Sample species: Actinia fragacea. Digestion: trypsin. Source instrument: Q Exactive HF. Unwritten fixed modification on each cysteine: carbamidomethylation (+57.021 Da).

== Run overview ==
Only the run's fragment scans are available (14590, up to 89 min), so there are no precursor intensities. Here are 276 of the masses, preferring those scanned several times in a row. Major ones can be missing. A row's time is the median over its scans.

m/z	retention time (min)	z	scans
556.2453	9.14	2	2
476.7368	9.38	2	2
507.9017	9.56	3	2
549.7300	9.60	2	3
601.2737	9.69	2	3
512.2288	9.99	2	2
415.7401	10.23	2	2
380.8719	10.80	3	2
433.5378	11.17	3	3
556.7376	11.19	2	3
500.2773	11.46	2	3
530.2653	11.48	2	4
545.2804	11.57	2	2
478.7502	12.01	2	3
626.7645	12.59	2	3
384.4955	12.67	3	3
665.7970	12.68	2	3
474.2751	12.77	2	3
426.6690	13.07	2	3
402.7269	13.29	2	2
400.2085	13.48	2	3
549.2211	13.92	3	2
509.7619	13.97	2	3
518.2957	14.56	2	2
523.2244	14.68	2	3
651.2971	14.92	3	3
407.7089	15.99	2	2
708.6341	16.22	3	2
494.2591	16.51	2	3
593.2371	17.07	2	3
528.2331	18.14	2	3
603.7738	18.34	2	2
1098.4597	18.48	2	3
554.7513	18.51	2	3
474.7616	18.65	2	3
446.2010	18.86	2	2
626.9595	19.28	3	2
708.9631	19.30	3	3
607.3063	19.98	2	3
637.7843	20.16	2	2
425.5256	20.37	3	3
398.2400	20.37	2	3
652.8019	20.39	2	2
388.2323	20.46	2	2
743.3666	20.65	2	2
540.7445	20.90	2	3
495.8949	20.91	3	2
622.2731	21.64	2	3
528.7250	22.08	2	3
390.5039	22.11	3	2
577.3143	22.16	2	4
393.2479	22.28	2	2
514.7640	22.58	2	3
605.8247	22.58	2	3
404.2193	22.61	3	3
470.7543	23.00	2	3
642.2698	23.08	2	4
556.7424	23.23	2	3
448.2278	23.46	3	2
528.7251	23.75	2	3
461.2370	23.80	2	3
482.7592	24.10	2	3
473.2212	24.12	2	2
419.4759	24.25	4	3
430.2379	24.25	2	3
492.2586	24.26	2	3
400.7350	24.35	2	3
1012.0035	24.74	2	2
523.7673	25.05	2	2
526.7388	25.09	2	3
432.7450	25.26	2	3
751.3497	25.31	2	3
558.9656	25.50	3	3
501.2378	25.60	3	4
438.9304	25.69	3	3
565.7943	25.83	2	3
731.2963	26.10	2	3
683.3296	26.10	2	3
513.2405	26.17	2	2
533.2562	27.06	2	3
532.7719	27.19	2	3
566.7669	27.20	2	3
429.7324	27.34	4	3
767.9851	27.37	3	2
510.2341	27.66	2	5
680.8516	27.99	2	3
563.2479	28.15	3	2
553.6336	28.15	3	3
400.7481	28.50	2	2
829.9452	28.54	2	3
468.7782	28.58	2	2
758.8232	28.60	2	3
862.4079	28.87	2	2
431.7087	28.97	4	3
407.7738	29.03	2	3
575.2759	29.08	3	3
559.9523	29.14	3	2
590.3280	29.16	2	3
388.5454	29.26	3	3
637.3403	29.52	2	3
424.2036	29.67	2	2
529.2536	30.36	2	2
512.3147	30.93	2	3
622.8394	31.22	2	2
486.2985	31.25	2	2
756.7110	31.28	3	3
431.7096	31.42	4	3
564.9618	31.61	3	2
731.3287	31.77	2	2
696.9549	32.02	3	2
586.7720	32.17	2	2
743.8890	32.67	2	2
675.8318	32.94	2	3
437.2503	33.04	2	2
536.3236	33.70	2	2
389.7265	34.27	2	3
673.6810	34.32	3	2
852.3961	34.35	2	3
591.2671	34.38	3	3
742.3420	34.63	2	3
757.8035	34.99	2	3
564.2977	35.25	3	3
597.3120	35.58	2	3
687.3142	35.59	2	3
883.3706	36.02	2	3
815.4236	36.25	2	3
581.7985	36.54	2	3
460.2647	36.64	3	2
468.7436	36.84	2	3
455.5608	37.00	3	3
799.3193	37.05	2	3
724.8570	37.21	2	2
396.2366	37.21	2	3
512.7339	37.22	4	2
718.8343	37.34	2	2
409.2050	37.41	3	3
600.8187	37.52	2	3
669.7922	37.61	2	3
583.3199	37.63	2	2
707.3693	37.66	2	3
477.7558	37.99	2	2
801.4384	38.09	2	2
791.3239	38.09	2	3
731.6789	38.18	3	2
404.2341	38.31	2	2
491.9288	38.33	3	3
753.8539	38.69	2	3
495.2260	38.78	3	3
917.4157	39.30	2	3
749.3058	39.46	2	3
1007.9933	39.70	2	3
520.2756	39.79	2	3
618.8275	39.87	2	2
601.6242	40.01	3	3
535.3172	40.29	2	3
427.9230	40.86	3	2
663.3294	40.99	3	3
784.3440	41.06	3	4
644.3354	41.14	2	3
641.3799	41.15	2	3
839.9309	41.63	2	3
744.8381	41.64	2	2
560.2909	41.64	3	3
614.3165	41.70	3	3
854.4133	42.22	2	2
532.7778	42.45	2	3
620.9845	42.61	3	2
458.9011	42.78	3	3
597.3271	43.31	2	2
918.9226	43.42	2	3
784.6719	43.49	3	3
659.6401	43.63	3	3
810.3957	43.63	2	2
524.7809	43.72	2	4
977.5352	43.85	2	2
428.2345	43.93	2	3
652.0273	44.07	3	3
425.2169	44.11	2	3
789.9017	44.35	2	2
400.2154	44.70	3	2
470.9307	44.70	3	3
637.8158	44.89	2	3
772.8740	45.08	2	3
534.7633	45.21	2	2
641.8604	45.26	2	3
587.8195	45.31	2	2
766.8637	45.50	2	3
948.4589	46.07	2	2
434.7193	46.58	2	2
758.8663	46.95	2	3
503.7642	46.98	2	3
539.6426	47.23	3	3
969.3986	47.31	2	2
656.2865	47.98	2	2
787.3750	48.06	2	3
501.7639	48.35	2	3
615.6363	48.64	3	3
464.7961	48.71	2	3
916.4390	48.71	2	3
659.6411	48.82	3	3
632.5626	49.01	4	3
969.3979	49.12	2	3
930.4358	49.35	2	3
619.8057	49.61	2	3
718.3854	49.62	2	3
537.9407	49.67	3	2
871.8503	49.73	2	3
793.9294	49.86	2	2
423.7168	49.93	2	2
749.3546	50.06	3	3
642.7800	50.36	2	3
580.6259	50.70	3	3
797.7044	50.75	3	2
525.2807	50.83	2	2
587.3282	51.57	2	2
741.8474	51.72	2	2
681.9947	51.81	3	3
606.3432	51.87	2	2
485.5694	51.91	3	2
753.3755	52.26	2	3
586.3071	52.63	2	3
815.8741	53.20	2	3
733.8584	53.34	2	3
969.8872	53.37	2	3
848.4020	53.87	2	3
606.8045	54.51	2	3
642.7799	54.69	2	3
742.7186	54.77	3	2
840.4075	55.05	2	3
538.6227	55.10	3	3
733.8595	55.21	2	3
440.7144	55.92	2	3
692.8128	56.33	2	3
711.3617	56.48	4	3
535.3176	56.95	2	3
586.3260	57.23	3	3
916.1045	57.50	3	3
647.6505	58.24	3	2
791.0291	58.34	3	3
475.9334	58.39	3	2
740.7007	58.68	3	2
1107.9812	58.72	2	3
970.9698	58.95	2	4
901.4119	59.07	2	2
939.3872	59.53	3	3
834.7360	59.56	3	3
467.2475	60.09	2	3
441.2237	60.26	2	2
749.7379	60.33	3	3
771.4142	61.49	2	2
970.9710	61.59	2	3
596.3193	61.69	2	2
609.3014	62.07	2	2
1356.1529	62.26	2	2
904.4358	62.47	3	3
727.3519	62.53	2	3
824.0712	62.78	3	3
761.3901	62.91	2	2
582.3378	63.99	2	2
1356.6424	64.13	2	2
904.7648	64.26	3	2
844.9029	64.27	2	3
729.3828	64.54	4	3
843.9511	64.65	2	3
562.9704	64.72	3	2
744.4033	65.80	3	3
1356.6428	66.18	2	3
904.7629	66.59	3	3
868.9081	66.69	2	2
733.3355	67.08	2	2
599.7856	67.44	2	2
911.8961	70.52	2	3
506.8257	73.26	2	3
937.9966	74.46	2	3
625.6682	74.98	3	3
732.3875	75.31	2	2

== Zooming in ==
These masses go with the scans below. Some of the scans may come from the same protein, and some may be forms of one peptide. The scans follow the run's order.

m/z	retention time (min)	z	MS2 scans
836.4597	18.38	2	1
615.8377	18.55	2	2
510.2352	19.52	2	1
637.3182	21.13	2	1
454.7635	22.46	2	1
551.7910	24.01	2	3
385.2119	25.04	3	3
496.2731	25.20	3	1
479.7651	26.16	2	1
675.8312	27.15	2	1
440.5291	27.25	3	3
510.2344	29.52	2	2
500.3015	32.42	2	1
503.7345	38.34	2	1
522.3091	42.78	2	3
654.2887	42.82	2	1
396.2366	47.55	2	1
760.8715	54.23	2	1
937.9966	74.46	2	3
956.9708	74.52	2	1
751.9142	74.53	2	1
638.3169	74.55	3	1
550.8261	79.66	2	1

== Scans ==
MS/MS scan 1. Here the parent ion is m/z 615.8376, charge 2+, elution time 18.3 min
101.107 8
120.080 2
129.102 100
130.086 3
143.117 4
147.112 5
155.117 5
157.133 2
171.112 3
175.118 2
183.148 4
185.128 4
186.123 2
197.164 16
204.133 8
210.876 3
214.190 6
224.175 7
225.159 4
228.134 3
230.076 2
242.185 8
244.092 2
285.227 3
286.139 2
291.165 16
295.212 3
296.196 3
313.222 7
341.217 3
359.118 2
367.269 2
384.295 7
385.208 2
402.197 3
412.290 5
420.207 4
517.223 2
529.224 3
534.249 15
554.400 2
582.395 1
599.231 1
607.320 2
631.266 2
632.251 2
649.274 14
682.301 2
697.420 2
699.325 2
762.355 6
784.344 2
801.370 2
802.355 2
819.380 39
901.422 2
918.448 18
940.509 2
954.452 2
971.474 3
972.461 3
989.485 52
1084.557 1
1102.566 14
Peptide matches:
#1 KIAVGIDNESGK [99%]
Protein: DELTA-actitoxin-Afr1a (B9W5G6, Actinia fragacea)
Fragment ions: 129.102: y1-H2O | 989.485: y10 | 819.380: y8 | 918.448: y9 | 291.165: y3 | 534.249: y5 | 649.274: y6 | 1102.566: y11 | 101.107: a1 | 204.133: y2 | 242.185: b2 | 313.222: b3 | 384.295: a4 | 224.175: b2-H2O | 214.190: a2 | 762.355: y7 | 147.112: y1 | 412.290: b4 | 225.159: b2-NH3 | 420.207: y4 | 143.117: AV-CO internal | 185.128: IA internal | 971.474: y10-H2O | 171.112: AV internal | 402.197: y4-H2O | 341.217: IAVG internal | 228.134: AVG internal | 295.212: b3-H2O | 130.086: y1-NH3 | 972.461: y10-NH3 | 296.196: b3-NH3 | 285.227: a3 | 517.223: y5-NH3 | 802.355: y8-NH3 | 607.320: precursor-NH3²⁺ | 801.370: y8-H2O | 697.420: b7 | 186.123: y2-H2O | 632.251: y6-NH3 | 157.133: IA-CO internal | 359.118: DNE internal | 230.076: DN internal | 286.139: GID internal | 631.266: y6-H2O | 244.092: NE internal | 901.422: y9-NH3 | 385.208: VGID internal | 940.509: b9 | 554.400: a6 | 582.395: b6 | 1084.557: b11

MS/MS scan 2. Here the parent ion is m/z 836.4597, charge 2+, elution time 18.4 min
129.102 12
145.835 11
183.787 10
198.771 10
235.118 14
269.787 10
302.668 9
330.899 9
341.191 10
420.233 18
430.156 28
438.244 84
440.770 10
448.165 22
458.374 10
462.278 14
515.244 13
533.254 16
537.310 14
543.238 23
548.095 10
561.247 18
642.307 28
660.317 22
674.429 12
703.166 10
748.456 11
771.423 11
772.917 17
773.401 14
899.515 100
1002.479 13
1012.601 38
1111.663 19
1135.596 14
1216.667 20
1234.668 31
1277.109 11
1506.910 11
Peptide matches:
#1 SGTSDIVLPHKVPHGK [90%]
Protein: a variant or close relative of DELTA-actitoxin-Afr1a (B9W5G6, Actinia fragacea)
Fragment ions: 899.515: y8 | 438.244: y4 | 1012.601: y9 | 1234.668: b12 | 430.156: b5-H2O | 642.307: b7-H2O | 543.238: b6-H2O | 660.317: b7 | 448.165: b5 | 1216.667: b12-H2O | 1111.663: y10 | 420.233: y4-H2O | 561.247: b6 | 533.254: a6 | 235.118: PH internal | 462.278: PHKV internal | 1135.596: b11 | 537.310: y5 | 773.401: b8 | 129.102: y1-H2O | 341.191: y3

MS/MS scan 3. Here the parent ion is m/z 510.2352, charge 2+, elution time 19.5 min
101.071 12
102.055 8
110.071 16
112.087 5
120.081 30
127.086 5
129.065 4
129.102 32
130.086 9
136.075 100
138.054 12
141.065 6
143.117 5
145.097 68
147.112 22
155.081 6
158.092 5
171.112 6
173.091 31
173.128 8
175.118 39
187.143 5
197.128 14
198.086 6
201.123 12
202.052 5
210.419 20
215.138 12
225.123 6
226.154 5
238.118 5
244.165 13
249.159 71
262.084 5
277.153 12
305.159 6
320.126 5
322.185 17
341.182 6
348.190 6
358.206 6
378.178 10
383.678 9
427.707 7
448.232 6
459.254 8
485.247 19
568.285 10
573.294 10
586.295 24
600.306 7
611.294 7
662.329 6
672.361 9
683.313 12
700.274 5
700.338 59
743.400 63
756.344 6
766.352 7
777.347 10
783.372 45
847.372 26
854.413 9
Peptide matches:
#1 TAM[Oxidation]NTYFR [99%]
Protein: DELTA-actitoxin-Afr1a (B9W5G6, Actinia fragacea)
Fragment ions: 136.075: imm. Y | 145.097: a2 | 700.338: y5 | 783.372: y6-CH4SO | 175.118: y1 | 173.091: b2 | 120.081: imm. F | 847.372: y6 | 586.295: y4 | 485.247: y3 | 322.185: y2 | 683.313: y5-NH3 | 568.285: y4-H2O | 854.413: y7-CH4SO | 155.081: b2-H2O | 305.159: y2-NH3 | 158.092: y1-NH3 | 320.126: b3 | 262.084: M[Oxidation]N internal | 112.087: imm. R-NH3

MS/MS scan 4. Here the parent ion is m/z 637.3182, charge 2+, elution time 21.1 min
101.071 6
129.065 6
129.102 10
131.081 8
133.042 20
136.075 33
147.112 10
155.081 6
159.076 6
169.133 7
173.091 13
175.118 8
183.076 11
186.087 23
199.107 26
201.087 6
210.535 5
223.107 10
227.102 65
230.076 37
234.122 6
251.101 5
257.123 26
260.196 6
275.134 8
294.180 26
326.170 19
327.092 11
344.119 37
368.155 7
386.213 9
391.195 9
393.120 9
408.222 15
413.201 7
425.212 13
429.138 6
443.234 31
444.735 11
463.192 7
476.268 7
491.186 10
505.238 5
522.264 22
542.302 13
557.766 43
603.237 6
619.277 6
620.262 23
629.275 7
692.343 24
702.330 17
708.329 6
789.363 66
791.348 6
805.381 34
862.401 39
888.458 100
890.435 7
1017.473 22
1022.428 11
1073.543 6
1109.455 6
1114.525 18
Peptide matches:
#1 EAGQPVSESELK [99%]
Protein: Calmodulin-like (LOC116300054, A0A6P8IDX1, Actinia tenebrosa)
Fragment ions: 888.458: y8 | 692.343: y6 | 173.091: a2 | 444.735: y8²⁺ | 183.076: b2-H2O | 147.112: y1 | 129.102: y1-H2O | 476.268: y4 | 368.155: b4-H2O | 201.087: b2 | 101.071: imm. Q | 1073.543: y10 | 260.196: y2

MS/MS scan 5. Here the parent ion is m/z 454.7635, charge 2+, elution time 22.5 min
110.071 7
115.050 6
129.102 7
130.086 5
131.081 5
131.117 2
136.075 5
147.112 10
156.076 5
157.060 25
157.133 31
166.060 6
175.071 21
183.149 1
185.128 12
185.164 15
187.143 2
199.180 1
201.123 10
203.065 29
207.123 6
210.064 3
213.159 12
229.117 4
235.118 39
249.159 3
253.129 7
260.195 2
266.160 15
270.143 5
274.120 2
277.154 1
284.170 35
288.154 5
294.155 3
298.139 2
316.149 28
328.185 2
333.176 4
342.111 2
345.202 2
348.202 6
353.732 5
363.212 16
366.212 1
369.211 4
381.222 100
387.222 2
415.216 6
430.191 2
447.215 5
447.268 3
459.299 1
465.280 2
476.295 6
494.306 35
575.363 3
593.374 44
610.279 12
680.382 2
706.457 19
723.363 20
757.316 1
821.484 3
Peptide matches:
#1 SDIVLPHK [99%]
Protein: DELTA-actitoxin-Afr1a (B9W5G6, Actinia fragacea)
Fragment ions: 381.222: y3 | 593.374: y5 | 235.118: PH internal | 494.306: y4 | 284.170: y2 | 203.065: b2 | 316.149: b3 | 175.071: a2 | 706.457: y6 | 363.212: y3-H2O | 185.164: IV-CO internal | 266.160: y2-H2O | 213.159: IV internal | 147.112: y1 | 201.123: DI-CO internal | 110.071: imm. H | 129.102: y1-H2O | 207.123: PH-CO internal | 415.216: b4 | 348.202: LPH internal | 476.295: y4-H2O | 130.086: y1-NH3 | 288.154: a3 | 353.732: y6²⁺ | 229.117: DI internal | 447.268: VLPH internal | 821.484: y7 | 298.139: b3-H2O | 328.185: DIV internal | 387.222: a4

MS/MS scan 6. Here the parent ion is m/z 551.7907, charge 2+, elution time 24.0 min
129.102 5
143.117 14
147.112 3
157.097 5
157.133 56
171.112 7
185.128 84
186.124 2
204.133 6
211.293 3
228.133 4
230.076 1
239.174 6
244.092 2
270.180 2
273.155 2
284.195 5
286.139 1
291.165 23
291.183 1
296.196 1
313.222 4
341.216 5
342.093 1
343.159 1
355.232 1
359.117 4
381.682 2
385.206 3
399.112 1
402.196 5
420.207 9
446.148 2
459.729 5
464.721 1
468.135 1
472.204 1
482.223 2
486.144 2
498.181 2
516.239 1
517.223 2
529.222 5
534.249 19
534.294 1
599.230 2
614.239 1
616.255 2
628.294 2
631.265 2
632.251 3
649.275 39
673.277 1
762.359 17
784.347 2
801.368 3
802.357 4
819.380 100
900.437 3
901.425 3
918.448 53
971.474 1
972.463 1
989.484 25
Compared with scan 1, the neutral mass is about 128.09 Da lighter. Recurring here: that scan's y3, y4, y5, y6, y7, y8, y9 and y10. Moved by the same mass: that scan's b3 to 185.128 (b2 here), b4 to 284.195 (b3 here).
Peptide matches:
#1 IAVGIDNESGK [99%]
Protein: DELTA-actitoxin-Afr1a (B9W5G6, Actinia fragacea)
Fragment ions: 819.380: y8 | 185.128: b2 | 157.133: a2 | 918.448: y9 | 649.275: y6 | 989.484: y10 | 291.165: y3 | 534.249: y5 | 762.359: y7 | 143.117: AV-CO internal | 420.207: y4 | 171.112: AV internal | 204.133: y2 | 129.102: y1-H2O | 157.097: VG internal | 402.196: y4-H2O | 341.216: b4 | 459.729: y9²⁺ | 284.195: b3 | 228.133: AVG internal | 802.357: y8-NH3 | 313.222: a4 | 359.117: DNE internal | 901.425: y9-NH3 | 801.368: y8-H2O | 900.437: y9-H2O | 385.206: VGID internal | 147.112: y1 | 632.251: y6-NH3 | 631.265: y6-H2O | 244.092: NE internal | 186.124: y2-H2O | 273.155: y3-H2O | 446.148: DNES internal | 517.223: y5-NH3 | 270.180: VGI internal | 381.682: y7²⁺ | 230.076: DN internal | 343.159: IDN internal | 286.139: GID internal | 972.463: y10-NH3 | 472.204: IDNE internal | 971.474: y10-H2O | 516.239: y5-H2O

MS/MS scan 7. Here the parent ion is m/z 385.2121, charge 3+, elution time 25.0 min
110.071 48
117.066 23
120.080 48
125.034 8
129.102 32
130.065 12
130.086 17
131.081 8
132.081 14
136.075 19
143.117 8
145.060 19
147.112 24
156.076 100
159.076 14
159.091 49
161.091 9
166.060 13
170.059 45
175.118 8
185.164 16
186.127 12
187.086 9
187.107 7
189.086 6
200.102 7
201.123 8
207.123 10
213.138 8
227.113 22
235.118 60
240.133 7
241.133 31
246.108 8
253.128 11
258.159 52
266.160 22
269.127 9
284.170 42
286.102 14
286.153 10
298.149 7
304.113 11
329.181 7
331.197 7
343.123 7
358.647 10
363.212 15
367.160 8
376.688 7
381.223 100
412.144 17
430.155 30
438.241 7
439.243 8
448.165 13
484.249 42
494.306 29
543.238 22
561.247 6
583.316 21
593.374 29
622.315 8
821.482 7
Compared with scan 5, this peptide measures about 245.10 Da heavier. The peaks in common include scan 5's y1, y2, y3, y4, y5 and y7. Shifted by that mass: scan 5's b2 to 448.165 (b5 here), b3 to 561.247 (b6 here).
Peptide matches:
#1 SGTSDIVLPHK [99%]
Protein: DELTA-actitoxin-Afr1a (B9W5G6, Actinia fragacea)
Fragment ions: 381.223: y3 | 110.071: imm. H | 284.170: y2 | 129.102: y1-H2O | 430.155: b5-H2O | 593.374: y5 | 494.306: y4 | 147.112: y1 | 117.066: a2 | 543.238: b6-H2O | 266.160: y2-H2O | 145.060: b2 | 130.086: y1-NH3 | 363.212: y3-H2O | 286.102: TSD-H2O internal | 448.165: b5 | 304.113: TSD internal | 246.108: b3 | 821.482: y7 | 561.247: b6

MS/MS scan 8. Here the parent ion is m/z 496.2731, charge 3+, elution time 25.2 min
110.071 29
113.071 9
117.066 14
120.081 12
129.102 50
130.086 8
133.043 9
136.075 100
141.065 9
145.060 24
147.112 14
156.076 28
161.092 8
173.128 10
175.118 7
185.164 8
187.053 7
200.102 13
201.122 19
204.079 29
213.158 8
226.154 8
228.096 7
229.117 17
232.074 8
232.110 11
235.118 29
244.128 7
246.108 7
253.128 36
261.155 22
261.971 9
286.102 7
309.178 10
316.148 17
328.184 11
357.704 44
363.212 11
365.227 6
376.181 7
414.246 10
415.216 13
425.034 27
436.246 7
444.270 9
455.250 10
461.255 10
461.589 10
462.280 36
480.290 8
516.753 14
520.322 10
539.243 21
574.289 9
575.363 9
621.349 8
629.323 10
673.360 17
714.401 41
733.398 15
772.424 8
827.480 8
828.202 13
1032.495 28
Compared with scan 2, this peptide measures about 185.11 Da lighter. Moved by the same mass: that scan's y4 to 253.128 (y2 here), y8 to 714.401 (y6 here), y9 to 827.480 (y7 here).
Peptide matches:
#1 SGTSDIVLPHKVPH [99%]
Protein: a variant or close relative of DELTA-actitoxin-Afr1a (B9W5G6, Actinia fragacea)
Fragment ions: 357.704: y6²⁺ | 714.401: y6 | 462.280: y4-H2O | 253.128: y2 | 235.118: y2-H2O | 110.071: imm. H | 156.076: y1 | 145.060: b2 | 316.148: SDI internal | 117.066: a2 | 415.216: SDIV internal | 328.184: DIV internal | 363.212: PHK internal | 414.246: y7²⁺ | 309.178: y5²⁺ | 520.322: y9²⁺ | 827.480: y7 | 621.349: y11²⁺ | 480.290: y4 | 228.096: b3-H2O | 246.108: b3 | 365.227: HKV internal

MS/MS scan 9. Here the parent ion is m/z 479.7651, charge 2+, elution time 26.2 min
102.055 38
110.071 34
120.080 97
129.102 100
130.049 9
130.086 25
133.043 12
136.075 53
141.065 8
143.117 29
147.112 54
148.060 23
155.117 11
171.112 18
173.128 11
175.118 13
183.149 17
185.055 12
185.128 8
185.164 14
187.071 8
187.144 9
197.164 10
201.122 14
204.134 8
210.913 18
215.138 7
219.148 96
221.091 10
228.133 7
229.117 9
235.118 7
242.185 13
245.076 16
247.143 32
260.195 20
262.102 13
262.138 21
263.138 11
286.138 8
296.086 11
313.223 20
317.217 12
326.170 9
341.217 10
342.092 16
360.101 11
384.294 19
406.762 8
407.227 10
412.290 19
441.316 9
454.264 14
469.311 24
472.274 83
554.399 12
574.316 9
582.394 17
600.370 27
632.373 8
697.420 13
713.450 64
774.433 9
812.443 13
Against scan 1, the neutral mass is about 272.14 Da lighter. The peaks in common include that scan's b2, b3, b4, b6 and b7. Shifted by that mass: that scan's y4 to 148.060 (y1 here), y5 to 262.102 (y2 here).
Peptide matches:
#1 KIAVGIDNE [90%]
Protein: DELTA-actitoxin-Afr1a (B9W5G6, Actinia fragacea)
Fragment ions: 102.055: imm. E | 469.311: b5 | 148.060: y1 | 313.223: b3 | 412.290: b4 | 384.294: a4 | 582.394: b6 | 245.076: y2-NH3 | 262.102: y2 | 242.185: b2 | 697.420: b7 | 554.399: a6 | 360.101: y3-NH3 | 130.049: y1-H2O | 441.316: a5

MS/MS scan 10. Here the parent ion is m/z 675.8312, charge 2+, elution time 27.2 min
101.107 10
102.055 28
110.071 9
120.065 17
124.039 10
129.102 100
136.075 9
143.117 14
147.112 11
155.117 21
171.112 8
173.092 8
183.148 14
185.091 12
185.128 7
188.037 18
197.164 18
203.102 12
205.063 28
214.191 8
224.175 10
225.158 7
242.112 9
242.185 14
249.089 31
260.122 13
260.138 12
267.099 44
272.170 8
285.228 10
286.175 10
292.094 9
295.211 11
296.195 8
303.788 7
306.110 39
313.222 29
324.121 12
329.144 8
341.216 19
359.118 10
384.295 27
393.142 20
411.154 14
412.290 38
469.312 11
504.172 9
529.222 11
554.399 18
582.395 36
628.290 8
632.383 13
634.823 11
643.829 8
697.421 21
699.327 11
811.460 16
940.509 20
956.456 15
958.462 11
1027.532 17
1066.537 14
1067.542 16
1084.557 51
Against scan 9, this peptide measures about 392.13 Da heavier. The peaks in common include that scan's b2, b3, b4, b5, b6 and b7.
Peptide matches:
#1 KIAVGIDNESGM[Oxidation]T [99%]
Protein: a variant or close relative of DELTA-actitoxin-Afr1a (B9W5G6, Actinia fragacea)
Fragment ions: 1084.557: b11 | 267.099: y2 | 306.110: y3-H2O | 412.290: b4 | 582.395: b6 | 249.089: y2-H2O | 313.222: b3 | 102.055: y1-H2O | 205.063: GM[Oxidation] internal | 384.295: a4 | 697.421: b7 | 940.509: b9 | 393.142: y4-H2O | 341.216: IAVG internal | 554.399: a6 | 1027.532: b10 | 120.065: y1 | 1067.542: b11-NH3 | 811.460: b8 | 411.154: y4 | 242.185: b2 | 1066.537: b11-H2O | 143.117: AV-CO internal | 260.122: y3-CH4SO | 324.121: y3 | 203.102: y2-CH4SO | 295.211: b3-H2O | 469.312: b5 | 224.175: b2-H2O | 285.228: a3 | 101.107: a1 | 359.118: DNE internal | 292.094: SGM[Oxidation] internal | 296.195: b3-NH3 | 643.829: precursor-CH4SO²⁺ | 214.191: a2 | 171.112: AV internal | 225.158: b2-NH3 | 185.128: IA internal

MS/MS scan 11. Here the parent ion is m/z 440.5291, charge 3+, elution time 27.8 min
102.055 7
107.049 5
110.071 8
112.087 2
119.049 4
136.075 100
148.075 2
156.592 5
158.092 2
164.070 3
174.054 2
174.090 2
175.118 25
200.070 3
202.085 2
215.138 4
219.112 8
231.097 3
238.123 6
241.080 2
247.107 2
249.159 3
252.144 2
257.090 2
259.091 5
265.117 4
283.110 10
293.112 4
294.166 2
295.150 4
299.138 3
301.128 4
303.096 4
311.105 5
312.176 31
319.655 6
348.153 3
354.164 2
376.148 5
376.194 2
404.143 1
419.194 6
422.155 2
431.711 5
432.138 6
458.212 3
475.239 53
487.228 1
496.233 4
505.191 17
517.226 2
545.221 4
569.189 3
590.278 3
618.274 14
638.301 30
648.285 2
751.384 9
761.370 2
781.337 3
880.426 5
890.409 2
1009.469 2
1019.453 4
Peptide matches:
#1 M[Oxidation]YEELYYHR [99%]
Protein: DELTA-actitoxin-Afr1a (B9W5G6, Actinia fragacea)
Fragment ions: 136.075: imm. Y | 475.239: y3 | 312.176: y2 | 638.301: y4 | 175.118: y1 | 505.191: b4-CH4SO | 618.274: b5-CH4SO | 283.110: a2 | 751.384: y5 | 110.071: imm. H | 102.055: imm. E | 238.123: y3²⁺ | 319.655: y4²⁺ | 419.194: precursor-CH4SO³⁺ | 311.105: b2 | 431.711: y6-H2O²⁺ | 259.091: EE internal | 880.426: y6 | 156.592: y2²⁺ | 376.148: b3-CH4SO | 295.150: y2-NH3 | 293.112: YE internal | 265.117: YE-CO internal | 301.128: YH internal | 496.233: y7-H2O²⁺ | 781.337: b6-CH4SO | 458.212: y3-NH3 | 231.097: EE-CO internal | 569.189: b4 | 294.166: y2-H2O | 376.194: y5²⁺ | 422.155: YEE internal | 241.080: EE-H2O internal | 247.107: b2-CH4SO | 1009.469: y7 | 158.092: y1-NH3 | 112.087: imm. R-NH3 | 404.143: YEE-H2O internal

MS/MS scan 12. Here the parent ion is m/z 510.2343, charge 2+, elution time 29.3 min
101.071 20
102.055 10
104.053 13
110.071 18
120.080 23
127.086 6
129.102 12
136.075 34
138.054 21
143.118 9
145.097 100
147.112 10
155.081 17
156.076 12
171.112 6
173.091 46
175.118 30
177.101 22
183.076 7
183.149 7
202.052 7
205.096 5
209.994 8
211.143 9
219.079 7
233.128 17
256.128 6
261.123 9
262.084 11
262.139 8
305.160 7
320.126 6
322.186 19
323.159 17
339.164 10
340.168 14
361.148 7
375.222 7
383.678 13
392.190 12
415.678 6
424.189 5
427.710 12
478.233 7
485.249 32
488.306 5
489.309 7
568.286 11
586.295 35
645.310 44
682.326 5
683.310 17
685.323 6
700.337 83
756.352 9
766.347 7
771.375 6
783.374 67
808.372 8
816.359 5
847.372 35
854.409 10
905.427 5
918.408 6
The same precursor as scan 3, but 10 min later. The peaks in common include that scan's b2, b3, y1, y2, y3, y4, y5 and y6.
Peptide matches:
#1 TAM[Oxidation]NTYFR [99%]
Protein: DELTA-actitoxin-Afr1a (B9W5G6, Actinia fragacea)
Fragment ions: 145.097: a2 | 700.337: y5 | 783.374: y6-CH4SO | 173.091: b2 | 847.372: y6 | 586.295: y4 | 136.075: imm. Y | 485.249: y3 | 175.118: y1 | 120.080: imm. F | 322.186: y2 | 683.310: y5-NH3 | 155.081: b2-H2O | 104.053: imm. M | 392.190: y6-CH4SO²⁺ | 262.084: M[Oxidation]N internal | 568.286: y4-H2O | 854.409: y7-CH4SO | 478.233: precursor-CH4SO²⁺ | 219.079: AM[Oxidation] internal | 305.160: y2-NH3 | 918.408: y7 | 256.128: b3-CH4SO | 320.126: b3 | 415.678: y6-NH3²⁺ | 424.189: y6²⁺ | 682.326: y5-H2O

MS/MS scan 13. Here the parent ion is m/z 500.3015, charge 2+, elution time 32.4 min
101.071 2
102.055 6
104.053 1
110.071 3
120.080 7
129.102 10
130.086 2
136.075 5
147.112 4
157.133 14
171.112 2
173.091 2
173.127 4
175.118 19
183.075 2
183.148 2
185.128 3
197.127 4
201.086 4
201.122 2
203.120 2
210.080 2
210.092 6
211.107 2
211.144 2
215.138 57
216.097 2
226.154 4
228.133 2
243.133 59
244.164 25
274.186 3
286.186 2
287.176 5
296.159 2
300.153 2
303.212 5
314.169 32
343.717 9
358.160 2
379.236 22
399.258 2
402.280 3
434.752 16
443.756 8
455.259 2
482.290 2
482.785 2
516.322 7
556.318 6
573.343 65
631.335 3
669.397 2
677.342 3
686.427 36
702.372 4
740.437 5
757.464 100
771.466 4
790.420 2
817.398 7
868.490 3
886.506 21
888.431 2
Peptide matches:
#1 LEALGNVKR [99%]
Protein: DELTA-actitoxin-Afr1a (B9W5G6, Actinia fragacea)
Fragment ions: 757.464: y7 | 573.343: y5 | 243.133: b2 | 215.138: a2 | 686.427: y6 | 314.169: b3 | 379.236: y7²⁺ | 886.506: y8 | 175.118: y1 | 434.752: y8-H2O²⁺ | 157.133: AL-CO internal | 343.717: y6²⁺ | 443.756: y8²⁺ | 516.322: y4 | 556.318: y5-NH3 | 102.055: imm. E | 740.437: y7-NH3 | 303.212: y2 | 287.176: y5²⁺ | 201.086: EA internal | 185.128: AL internal | 402.280: y3 | 868.490: y8-H2O | 173.091: EA-CO internal | 171.112: LG internal | 296.159: b3-H2O | 183.075: EA-H2O internal | 286.186: y2-NH3 | 669.397: y6-NH3

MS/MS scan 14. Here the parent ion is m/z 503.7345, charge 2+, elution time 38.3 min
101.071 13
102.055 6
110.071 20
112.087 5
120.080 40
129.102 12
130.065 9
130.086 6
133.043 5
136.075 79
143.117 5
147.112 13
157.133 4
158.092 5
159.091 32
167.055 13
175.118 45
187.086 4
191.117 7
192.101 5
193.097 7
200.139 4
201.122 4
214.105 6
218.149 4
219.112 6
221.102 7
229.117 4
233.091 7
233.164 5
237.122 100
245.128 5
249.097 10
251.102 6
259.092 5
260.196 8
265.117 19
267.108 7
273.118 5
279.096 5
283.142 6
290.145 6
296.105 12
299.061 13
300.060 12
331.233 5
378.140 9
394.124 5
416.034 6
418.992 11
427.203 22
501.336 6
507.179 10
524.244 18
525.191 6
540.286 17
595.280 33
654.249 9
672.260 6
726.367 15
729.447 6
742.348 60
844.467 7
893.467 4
Peptide matches:
#1 TYFASFDR [99%]
Protein: Calmodulin-like (LOC116300054, A0A6P8IDX1, Actinia tenebrosa)
Fragment ions: 237.122: a2 | 136.075: imm. Y | 742.348: y6 | 175.118: y1 | 120.080: imm. F | 595.280: y5 | 265.117: b2 | 524.244: y4 | 191.117: FA-CO internal | 219.112: FA internal | 290.145: y2 | 112.087: imm. R-NH3 | 158.092: y1-NH3 | 273.118: y2-NH3

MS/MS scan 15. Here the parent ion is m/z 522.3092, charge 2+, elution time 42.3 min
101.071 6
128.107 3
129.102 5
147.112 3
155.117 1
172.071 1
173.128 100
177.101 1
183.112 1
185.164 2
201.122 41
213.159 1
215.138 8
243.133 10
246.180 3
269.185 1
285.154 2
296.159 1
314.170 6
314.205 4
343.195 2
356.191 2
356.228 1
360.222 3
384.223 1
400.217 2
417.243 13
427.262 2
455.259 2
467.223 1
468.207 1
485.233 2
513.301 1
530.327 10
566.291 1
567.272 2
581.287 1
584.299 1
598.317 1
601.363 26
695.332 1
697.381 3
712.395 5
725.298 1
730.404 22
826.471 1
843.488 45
Peptide matches:
#1 TVLEALGNVK [99%]
Protein: DELTA-actitoxin-Afr1a (B9W5G6, Actinia fragacea)
Fragment ions: 173.128: a2 | 843.488: y8 | 201.122: b2 | 601.363: y6 | 730.404: y7 | 417.243: y4 | 530.327: y5 | 243.133: LE internal | 215.138: LE-CO internal | 314.170: LEA internal | 712.395: y7-H2O | 129.102: y1-H2O | 314.205: b3 | 360.222: y3 | 147.112: y1 | 246.180: y2 | 356.191: ALGN internal | 400.217: y4-NH3 | 343.195: y3-NH3 | 285.154: LGN internal | 185.164: VL-CO internal | 384.223: LGNV internal | 213.159: VL internal | 172.071: GN internal | 296.159: LEA-H2O internal | 183.112: b2-H2O | 513.301: precursor-H2O²⁺

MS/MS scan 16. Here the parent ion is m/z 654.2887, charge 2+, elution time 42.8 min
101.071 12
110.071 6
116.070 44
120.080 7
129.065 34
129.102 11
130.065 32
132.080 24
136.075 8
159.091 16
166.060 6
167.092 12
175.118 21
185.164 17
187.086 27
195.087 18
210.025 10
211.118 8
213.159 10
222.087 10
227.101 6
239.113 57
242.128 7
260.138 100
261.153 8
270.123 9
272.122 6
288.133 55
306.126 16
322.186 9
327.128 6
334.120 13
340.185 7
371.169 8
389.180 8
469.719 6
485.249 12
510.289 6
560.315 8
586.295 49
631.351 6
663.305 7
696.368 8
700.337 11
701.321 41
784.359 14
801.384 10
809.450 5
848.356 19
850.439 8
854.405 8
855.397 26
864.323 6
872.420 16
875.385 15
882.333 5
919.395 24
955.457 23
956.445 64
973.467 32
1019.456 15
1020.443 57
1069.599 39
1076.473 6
Against scan 3, this peptide measures about 288.11 Da heavier. Shared peaks include that scan's y1, y2, y3 and y4.
Peptide matches:
#1 TWTAM[Oxidation]N[Deamidated]TYFR [99%]
Protein: DELTA-actitoxin-Afr1a (B9W5G6, Actinia fragacea)
Fragment ions: 260.138: a2 | 956.445: y8-CH4SO | 1020.443: y8 | 288.133: b2 | 586.295: y4 | 701.321: y5 | 855.397: y7-CH4SO | 919.395: y7 | 175.118: y1 | 848.356: y6 | 159.091: imm. W | 784.359: y6-CH4SO | 485.249: y3 | 322.186: y2 | 270.123: b2-H2O | 371.169: b3-H2O | 136.075: imm. Y | 389.180: b3 | 120.080: imm. F

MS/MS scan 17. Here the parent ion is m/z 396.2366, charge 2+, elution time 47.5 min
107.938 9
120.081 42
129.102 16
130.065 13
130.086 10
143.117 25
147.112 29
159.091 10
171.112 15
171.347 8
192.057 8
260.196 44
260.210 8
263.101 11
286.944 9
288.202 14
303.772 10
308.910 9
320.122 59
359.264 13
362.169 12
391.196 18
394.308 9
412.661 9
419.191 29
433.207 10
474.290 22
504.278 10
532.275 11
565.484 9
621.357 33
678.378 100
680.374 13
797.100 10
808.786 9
Peptide matches:
#1 LGFDVLK [99%]
Protein: DELTA-actitoxin-Afr1a (B9W5G6, Actinia fragacea)
Fragment ions: 678.378: y6 | 320.122: GFD internal | 260.196: y2 | 120.081: imm. F | 621.357: y5 | 147.112: y1 | 419.191: GFDV internal | 143.117: a2 | 474.290: y4 | 129.102: y1-H2O | 171.112: b2 | 359.264: y3 | 362.169: FDV internal | 532.275: b5 | 263.101: FD internal | 504.278: a5 | 130.086: y1-NH3 | 433.207: b4

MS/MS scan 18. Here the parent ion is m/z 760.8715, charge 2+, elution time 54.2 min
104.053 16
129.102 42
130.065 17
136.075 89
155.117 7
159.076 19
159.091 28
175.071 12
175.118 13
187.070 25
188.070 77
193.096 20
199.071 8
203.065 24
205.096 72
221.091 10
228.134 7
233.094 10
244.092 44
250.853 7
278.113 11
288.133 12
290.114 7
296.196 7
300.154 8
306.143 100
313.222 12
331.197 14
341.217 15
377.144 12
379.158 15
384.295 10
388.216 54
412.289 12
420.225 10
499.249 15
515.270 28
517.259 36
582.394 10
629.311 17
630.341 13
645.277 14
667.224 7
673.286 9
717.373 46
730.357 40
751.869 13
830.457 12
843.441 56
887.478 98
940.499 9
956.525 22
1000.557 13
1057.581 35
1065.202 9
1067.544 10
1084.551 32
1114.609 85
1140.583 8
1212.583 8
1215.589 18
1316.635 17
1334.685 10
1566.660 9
Relative to scan 9, the neutral mass is about 562.21 Da heavier. Recurring here: that scan's b3, b4 and b6.
Peptide matches:
#1 KIAVGIDNESGMTW [99%]
Protein: a variant or close relative of DELTA-actitoxin-Afr1a (B9W5G6, Actinia fragacea)
Fragment ions: 306.143: y2 | 205.096: y1 | 1084.551: b11 | 159.091: imm. W | 1215.589: b12 | 1316.635: b13 | 104.053: imm. M | 341.217: IAVG internal | 751.869: precursor-H2O²⁺ | 313.222: b3 | 412.289: b4 | 377.144: SGMT internal | 288.133: y2-H2O | 582.394: b6 | 1067.544: b11-NH3 | 384.295: a4 | 940.499: b9 | 296.196: b3-NH3 | 228.134: AVG internal | 290.114: GMT internal

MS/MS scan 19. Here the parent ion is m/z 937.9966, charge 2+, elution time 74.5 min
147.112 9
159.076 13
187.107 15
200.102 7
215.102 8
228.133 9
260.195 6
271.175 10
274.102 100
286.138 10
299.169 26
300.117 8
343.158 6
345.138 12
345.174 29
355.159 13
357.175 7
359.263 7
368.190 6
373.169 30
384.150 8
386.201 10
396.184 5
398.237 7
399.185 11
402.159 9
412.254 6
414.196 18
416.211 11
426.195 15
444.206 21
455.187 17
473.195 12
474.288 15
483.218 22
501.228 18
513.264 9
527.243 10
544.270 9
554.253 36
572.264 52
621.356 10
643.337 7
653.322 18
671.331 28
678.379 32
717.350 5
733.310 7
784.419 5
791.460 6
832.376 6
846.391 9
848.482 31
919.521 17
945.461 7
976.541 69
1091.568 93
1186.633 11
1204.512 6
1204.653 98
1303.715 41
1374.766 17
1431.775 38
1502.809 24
Relative to scan 17, this peptide measures about 1083.52 Da heavier. Recurring here: that scan's y1, y2, y3, y4, y5 and y6.
Peptide matches:
#1 SADVAGAVIDGAGLGFDVLK [99%]
Protein: DELTA-actitoxin-Afr1a (B9W5G6, Actinia fragacea)
Fragment ions: 274.102: b3 | 1204.653: y12 | 1091.568: y11 | 976.541: y10 | 572.264: b7 | 1303.715: y13 | 1431.775: y15 | 554.253: b7-H2O | 678.379: y6 | 848.482: y8 | 373.169: b4 | 345.174: a4 | 671.331: b8 | 299.169: VAGA internal | 1502.809: y16 | 483.218: b6-H2O | 444.206: b5 | 653.322: b8-H2O | 501.228: b6 | 919.521: y9 | 1374.766: y14 | 426.195: b5-H2O | 187.107: DV-CO internal | 474.288: y4 | 159.076: b2 | 355.159: b4-H2O | 416.211: a5 | 1186.633: y12-H2O | 286.138: ADV internal | 621.356: y5 | 147.112: y1 | 228.133: VAG internal | 544.270: a7 | 215.102: DV internal | 359.263: y3 | 643.337: a8 | 200.102: AGA internal | 357.175: ADVA internal | 791.460: y7 | 260.195: y2 | 343.158: DVAG internal | 784.419: b9

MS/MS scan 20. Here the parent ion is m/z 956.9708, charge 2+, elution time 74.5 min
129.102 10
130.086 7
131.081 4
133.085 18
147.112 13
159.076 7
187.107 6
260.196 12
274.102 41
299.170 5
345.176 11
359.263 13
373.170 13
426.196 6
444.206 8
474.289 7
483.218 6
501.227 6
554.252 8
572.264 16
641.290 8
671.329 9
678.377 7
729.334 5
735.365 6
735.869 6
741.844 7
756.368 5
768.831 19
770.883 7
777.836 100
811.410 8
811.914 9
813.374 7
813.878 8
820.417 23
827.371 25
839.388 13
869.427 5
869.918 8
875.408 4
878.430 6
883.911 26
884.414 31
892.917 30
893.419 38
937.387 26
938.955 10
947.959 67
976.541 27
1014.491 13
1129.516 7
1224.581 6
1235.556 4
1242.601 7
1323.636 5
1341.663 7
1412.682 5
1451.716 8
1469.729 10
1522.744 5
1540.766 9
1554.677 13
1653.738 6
Against scan 19, the neutral mass is about 37.95 Da heavier. Recurring here: scan 19's b7, b8, y1, y2, y3, y4, y6 and y10. Shifted by that mass: that scan's y11 to 1129.516, y12 to 1242.601, y13 to 1341.663, y15 to 1469.729, y16 to 1540.766.
Peptide matches:
#1 SADVAGAVIDGAGLGFDVLK with a calcium ion in place of two protons (+37.947 Da) (unlocalised) [90%]
Protein: DELTA-actitoxin-Afr1a (B9W5G6, Actinia fragacea)
Fragment ions: 947.959: precursor-H2O²⁺ | 274.102: b3 | 976.541: y10 | 937.387: b10 | 820.417: y17²⁺ | 572.264: b7 | 373.170: b4 | 359.263: y3 | 1554.677: b17 | 147.112: y1 | 260.196: y2 | 345.176: a4 | 1469.729: y15 | 129.102: y1-H2O | 811.914: y17-H2O²⁺ M+1 | 1540.766: y16 | 671.329: b8 | 811.410: y17-H2O²⁺ | 1451.716: y15-H2O | 554.252: b7-H2O | 444.206: b5 | 770.883: y16²⁺ | 678.377: y6 | 159.076: b2 | 1129.516: y11 | 1341.663: y13 | 474.289: y4 | 130.086: y1-NH3 | 1242.601: y12 | 735.869: y15²⁺ M+1 | 735.365: y15²⁺ | 1224.581: y12-H2O | 1653.738: b18 | 483.218: b6-H2O | 426.196: b5-H2O | 501.227: b6 | 1522.744: y16-H2O | 299.170: VAGA internal | 1235.556: b14 | 131.081: a2

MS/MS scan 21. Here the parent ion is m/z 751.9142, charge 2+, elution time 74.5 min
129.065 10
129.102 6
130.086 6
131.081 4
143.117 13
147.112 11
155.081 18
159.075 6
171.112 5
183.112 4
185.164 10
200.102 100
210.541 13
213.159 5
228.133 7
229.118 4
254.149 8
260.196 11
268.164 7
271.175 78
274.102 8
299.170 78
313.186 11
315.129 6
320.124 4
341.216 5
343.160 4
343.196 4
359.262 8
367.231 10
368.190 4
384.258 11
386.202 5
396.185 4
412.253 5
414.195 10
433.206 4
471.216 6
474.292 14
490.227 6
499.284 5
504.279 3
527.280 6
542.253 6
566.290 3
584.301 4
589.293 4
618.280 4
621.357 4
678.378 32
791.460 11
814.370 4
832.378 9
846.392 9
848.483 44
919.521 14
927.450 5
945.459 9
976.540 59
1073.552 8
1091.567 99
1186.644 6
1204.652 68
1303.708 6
Relative to scan 19, the neutral mass is about 372.16 Da lighter. The peaks in common include that scan's y6, y7, y8, y9, y10, y11, y12 and y13. Shifted by that mass: that scan's b6 to 129.065 (b2 here), b7 to 200.102 (b3 here), b8 to 299.170 (b4 here), b9 to 412.253 (b5 here).
Peptide matches:
#1 AGAVIDGAGLGFDVLK [99%]
Protein: DELTA-actitoxin-Afr1a (B9W5G6, Actinia fragacea)
Fragment ions: 200.102: b3 | 1091.567: y11 | 271.175: a4 | 299.170: b4 | 1204.652: y12 | 976.540: y10 | 848.483: y8 | 678.378: y6 | 474.292: y4 | 919.521: y9 | 143.117: AV-CO internal | 260.196: y2 | 791.460: y7 | 147.112: y1 | 384.258: a5 | 185.164: VI-CO internal | 129.065: b2 | 359.262: y3 | 1073.552: y11-H2O | 228.133: GAV internal | 129.102: y1-H2O | 130.086: y1-NH3 | 1303.708: y13 | 527.280: b6 | 1186.644: y12-H2O | 213.159: VI internal | 499.284: a6 | 412.253: b5 | 171.112: AV internal | 341.216: GAVI internal | 584.301: b7 | 621.357: y5 | 229.118: ID internal | 433.206: LGFD internal | 320.124: GFD internal | 566.290: b7-H2O

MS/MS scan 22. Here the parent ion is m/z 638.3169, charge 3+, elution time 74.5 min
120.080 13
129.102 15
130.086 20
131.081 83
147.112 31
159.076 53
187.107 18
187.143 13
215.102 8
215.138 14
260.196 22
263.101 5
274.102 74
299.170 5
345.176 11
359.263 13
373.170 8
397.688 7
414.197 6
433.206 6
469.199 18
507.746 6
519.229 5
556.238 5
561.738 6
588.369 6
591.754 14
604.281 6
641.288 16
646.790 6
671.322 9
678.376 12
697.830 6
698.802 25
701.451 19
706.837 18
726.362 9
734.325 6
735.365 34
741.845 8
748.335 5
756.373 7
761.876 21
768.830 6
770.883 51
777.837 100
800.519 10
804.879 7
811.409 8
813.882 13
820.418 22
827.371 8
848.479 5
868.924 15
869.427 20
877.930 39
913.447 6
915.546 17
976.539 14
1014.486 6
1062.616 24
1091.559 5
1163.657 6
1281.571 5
The same neutral mass as scan 20, in a different charge state and at about the same time. Shared peaks include scan 20's y1, y2, y3, y6, y10, y15²⁺, y16²⁺ and y17²⁺.
Peptide matches:
#1 SADVAGAVIDGAGLGFDVLK, carrying a calcium ion in place of two protons (+37.947 Da) at an undetermined site [90%]
Protein: DELTA-actitoxin-Afr1a (B9W5G6, Actinia fragacea)
Fragment ions: 131.081: a2 | 274.102: b3 | 159.076: b2 | 770.883: y16²⁺ | 877.930: y18²⁺ | 735.365: y15²⁺ | 147.112: y1 | 820.418: y17²⁺ | 260.196: y2 | 761.876: y16-H2O²⁺ | 130.086: y1-NH3 | 869.427: y18-H2O²⁺ M+1 | 187.107: DV-CO internal | 868.924: y18-H2O²⁺ | 129.102: y1-H2O | 976.539: y10 | 359.263: y3 | 120.080: imm. F | 678.376: y6 | 345.176: a4 | 726.362: y15-H2O²⁺ | 215.102: DV internal | 373.170: b4 | 811.409: y17-H2O²⁺ | 433.206: LGFD internal | 913.447: y19²⁺ | 299.170: VAGA internal | 848.479: y8 | 263.101: FD internal

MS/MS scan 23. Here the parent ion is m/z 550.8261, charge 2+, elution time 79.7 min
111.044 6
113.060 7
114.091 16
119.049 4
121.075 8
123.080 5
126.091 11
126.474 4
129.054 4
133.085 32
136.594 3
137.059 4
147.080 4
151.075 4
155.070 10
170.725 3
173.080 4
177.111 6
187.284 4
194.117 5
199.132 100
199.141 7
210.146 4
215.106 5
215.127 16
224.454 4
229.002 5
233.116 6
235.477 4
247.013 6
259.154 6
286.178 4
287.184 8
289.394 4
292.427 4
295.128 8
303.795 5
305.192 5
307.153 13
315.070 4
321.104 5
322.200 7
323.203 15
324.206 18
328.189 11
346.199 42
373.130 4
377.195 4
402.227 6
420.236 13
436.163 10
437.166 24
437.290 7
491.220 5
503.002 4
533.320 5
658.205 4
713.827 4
Peptide matches: unidentified

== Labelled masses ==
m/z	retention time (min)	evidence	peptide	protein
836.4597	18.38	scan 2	SGTSDIVLPHKVPHGK	a variant or close relative of DELTA-actitoxin-Afr1a (B9W5G6)
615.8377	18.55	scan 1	KIAVGIDNESGK	DELTA-actitoxin-Afr1a (B9W5G6)
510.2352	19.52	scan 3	TAM[Oxidation]NTYFR	DELTA-actitoxin-Afr1a (B9W5G6)
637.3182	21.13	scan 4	EAGQPVSESELK	Calmodulin-like (A0A6P8IDX1)
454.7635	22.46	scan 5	SDIVLPHK	DELTA-actitoxin-Afr1a (B9W5G6)
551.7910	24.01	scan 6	IAVGIDNESGK	DELTA-actitoxin-Afr1a (B9W5G6)
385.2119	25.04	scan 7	SGTSDIVLPHK	DELTA-actitoxin-Afr1a (B9W5G6)
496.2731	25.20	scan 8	SGTSDIVLPHKVPH	a variant or close relative of DELTA-actitoxin-Afr1a (B9W5G6)
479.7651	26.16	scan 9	KIAVGIDNE	DELTA-actitoxin-Afr1a (B9W5G6)
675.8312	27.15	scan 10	KIAVGIDNESGM[Oxidation]T	a variant or close relative of DELTA-actitoxin-Afr1a (B9W5G6)
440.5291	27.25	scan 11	M[Oxidation]YEELYYHR	DELTA-actitoxin-Afr1a (B9W5G6)
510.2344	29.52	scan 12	TAM[Oxidation]NTYFR	DELTA-actitoxin-Afr1a (B9W5G6)
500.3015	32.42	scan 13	LEALGNVKR	DELTA-actitoxin-Afr1a (B9W5G6)
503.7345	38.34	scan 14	TYFASFDR	Calmodulin-like (A0A6P8IDX1)
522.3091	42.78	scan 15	TVLEALGNVK	DELTA-actitoxin-Afr1a (B9W5G6)
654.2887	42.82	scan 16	TWTAM[Oxidation]N[Deamidated]TYFR	DELTA-actitoxin-Afr1a (B9W5G6)
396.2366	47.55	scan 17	LGFDVLK	DELTA-actitoxin-Afr1a (B9W5G6)
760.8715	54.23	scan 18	KIAVGIDNESGMTW	a variant or close relative of DELTA-actitoxin-Afr1a (B9W5G6)
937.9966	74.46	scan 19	SADVAGAVIDGAGLGFDVLK	DELTA-actitoxin-Afr1a (B9W5G6)
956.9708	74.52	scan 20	SADVAGAVIDGAGLGFDVLK and a calcium ion in place of two protons (+37.947 Da), position not fixed by the fragments	DELTA-actitoxin-Afr1a (B9W5G6)
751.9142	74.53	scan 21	AGAVIDGAGLGFDVLK	DELTA-actitoxin-Afr1a (B9W5G6)
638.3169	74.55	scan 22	SADVAGAVIDGAGLGFDVLK with a calcium ion in place of two protons (+37.947 Da) (unlocalised)	DELTA-actitoxin-Afr1a (B9W5G6)
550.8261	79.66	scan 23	unassigned	-

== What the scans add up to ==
- Scans 1, 2, 3, 5, 6, 7, 8, 9, 10, 11, 12, 13, 15, 16, 17, 18, 19, 20, 21 and 22: 17 peptides of DELTA-actitoxin-Afr1a (B9W5G6, Actinia fragacea) or of its close relatives.
- Scans 4 and 14: 2 peptides of Calmodulin-like (LOC116300054, A0A6P8IDX1, Actinia tenebrosa). These scans cover residues 39-50 and 88-95 of its 155 residues.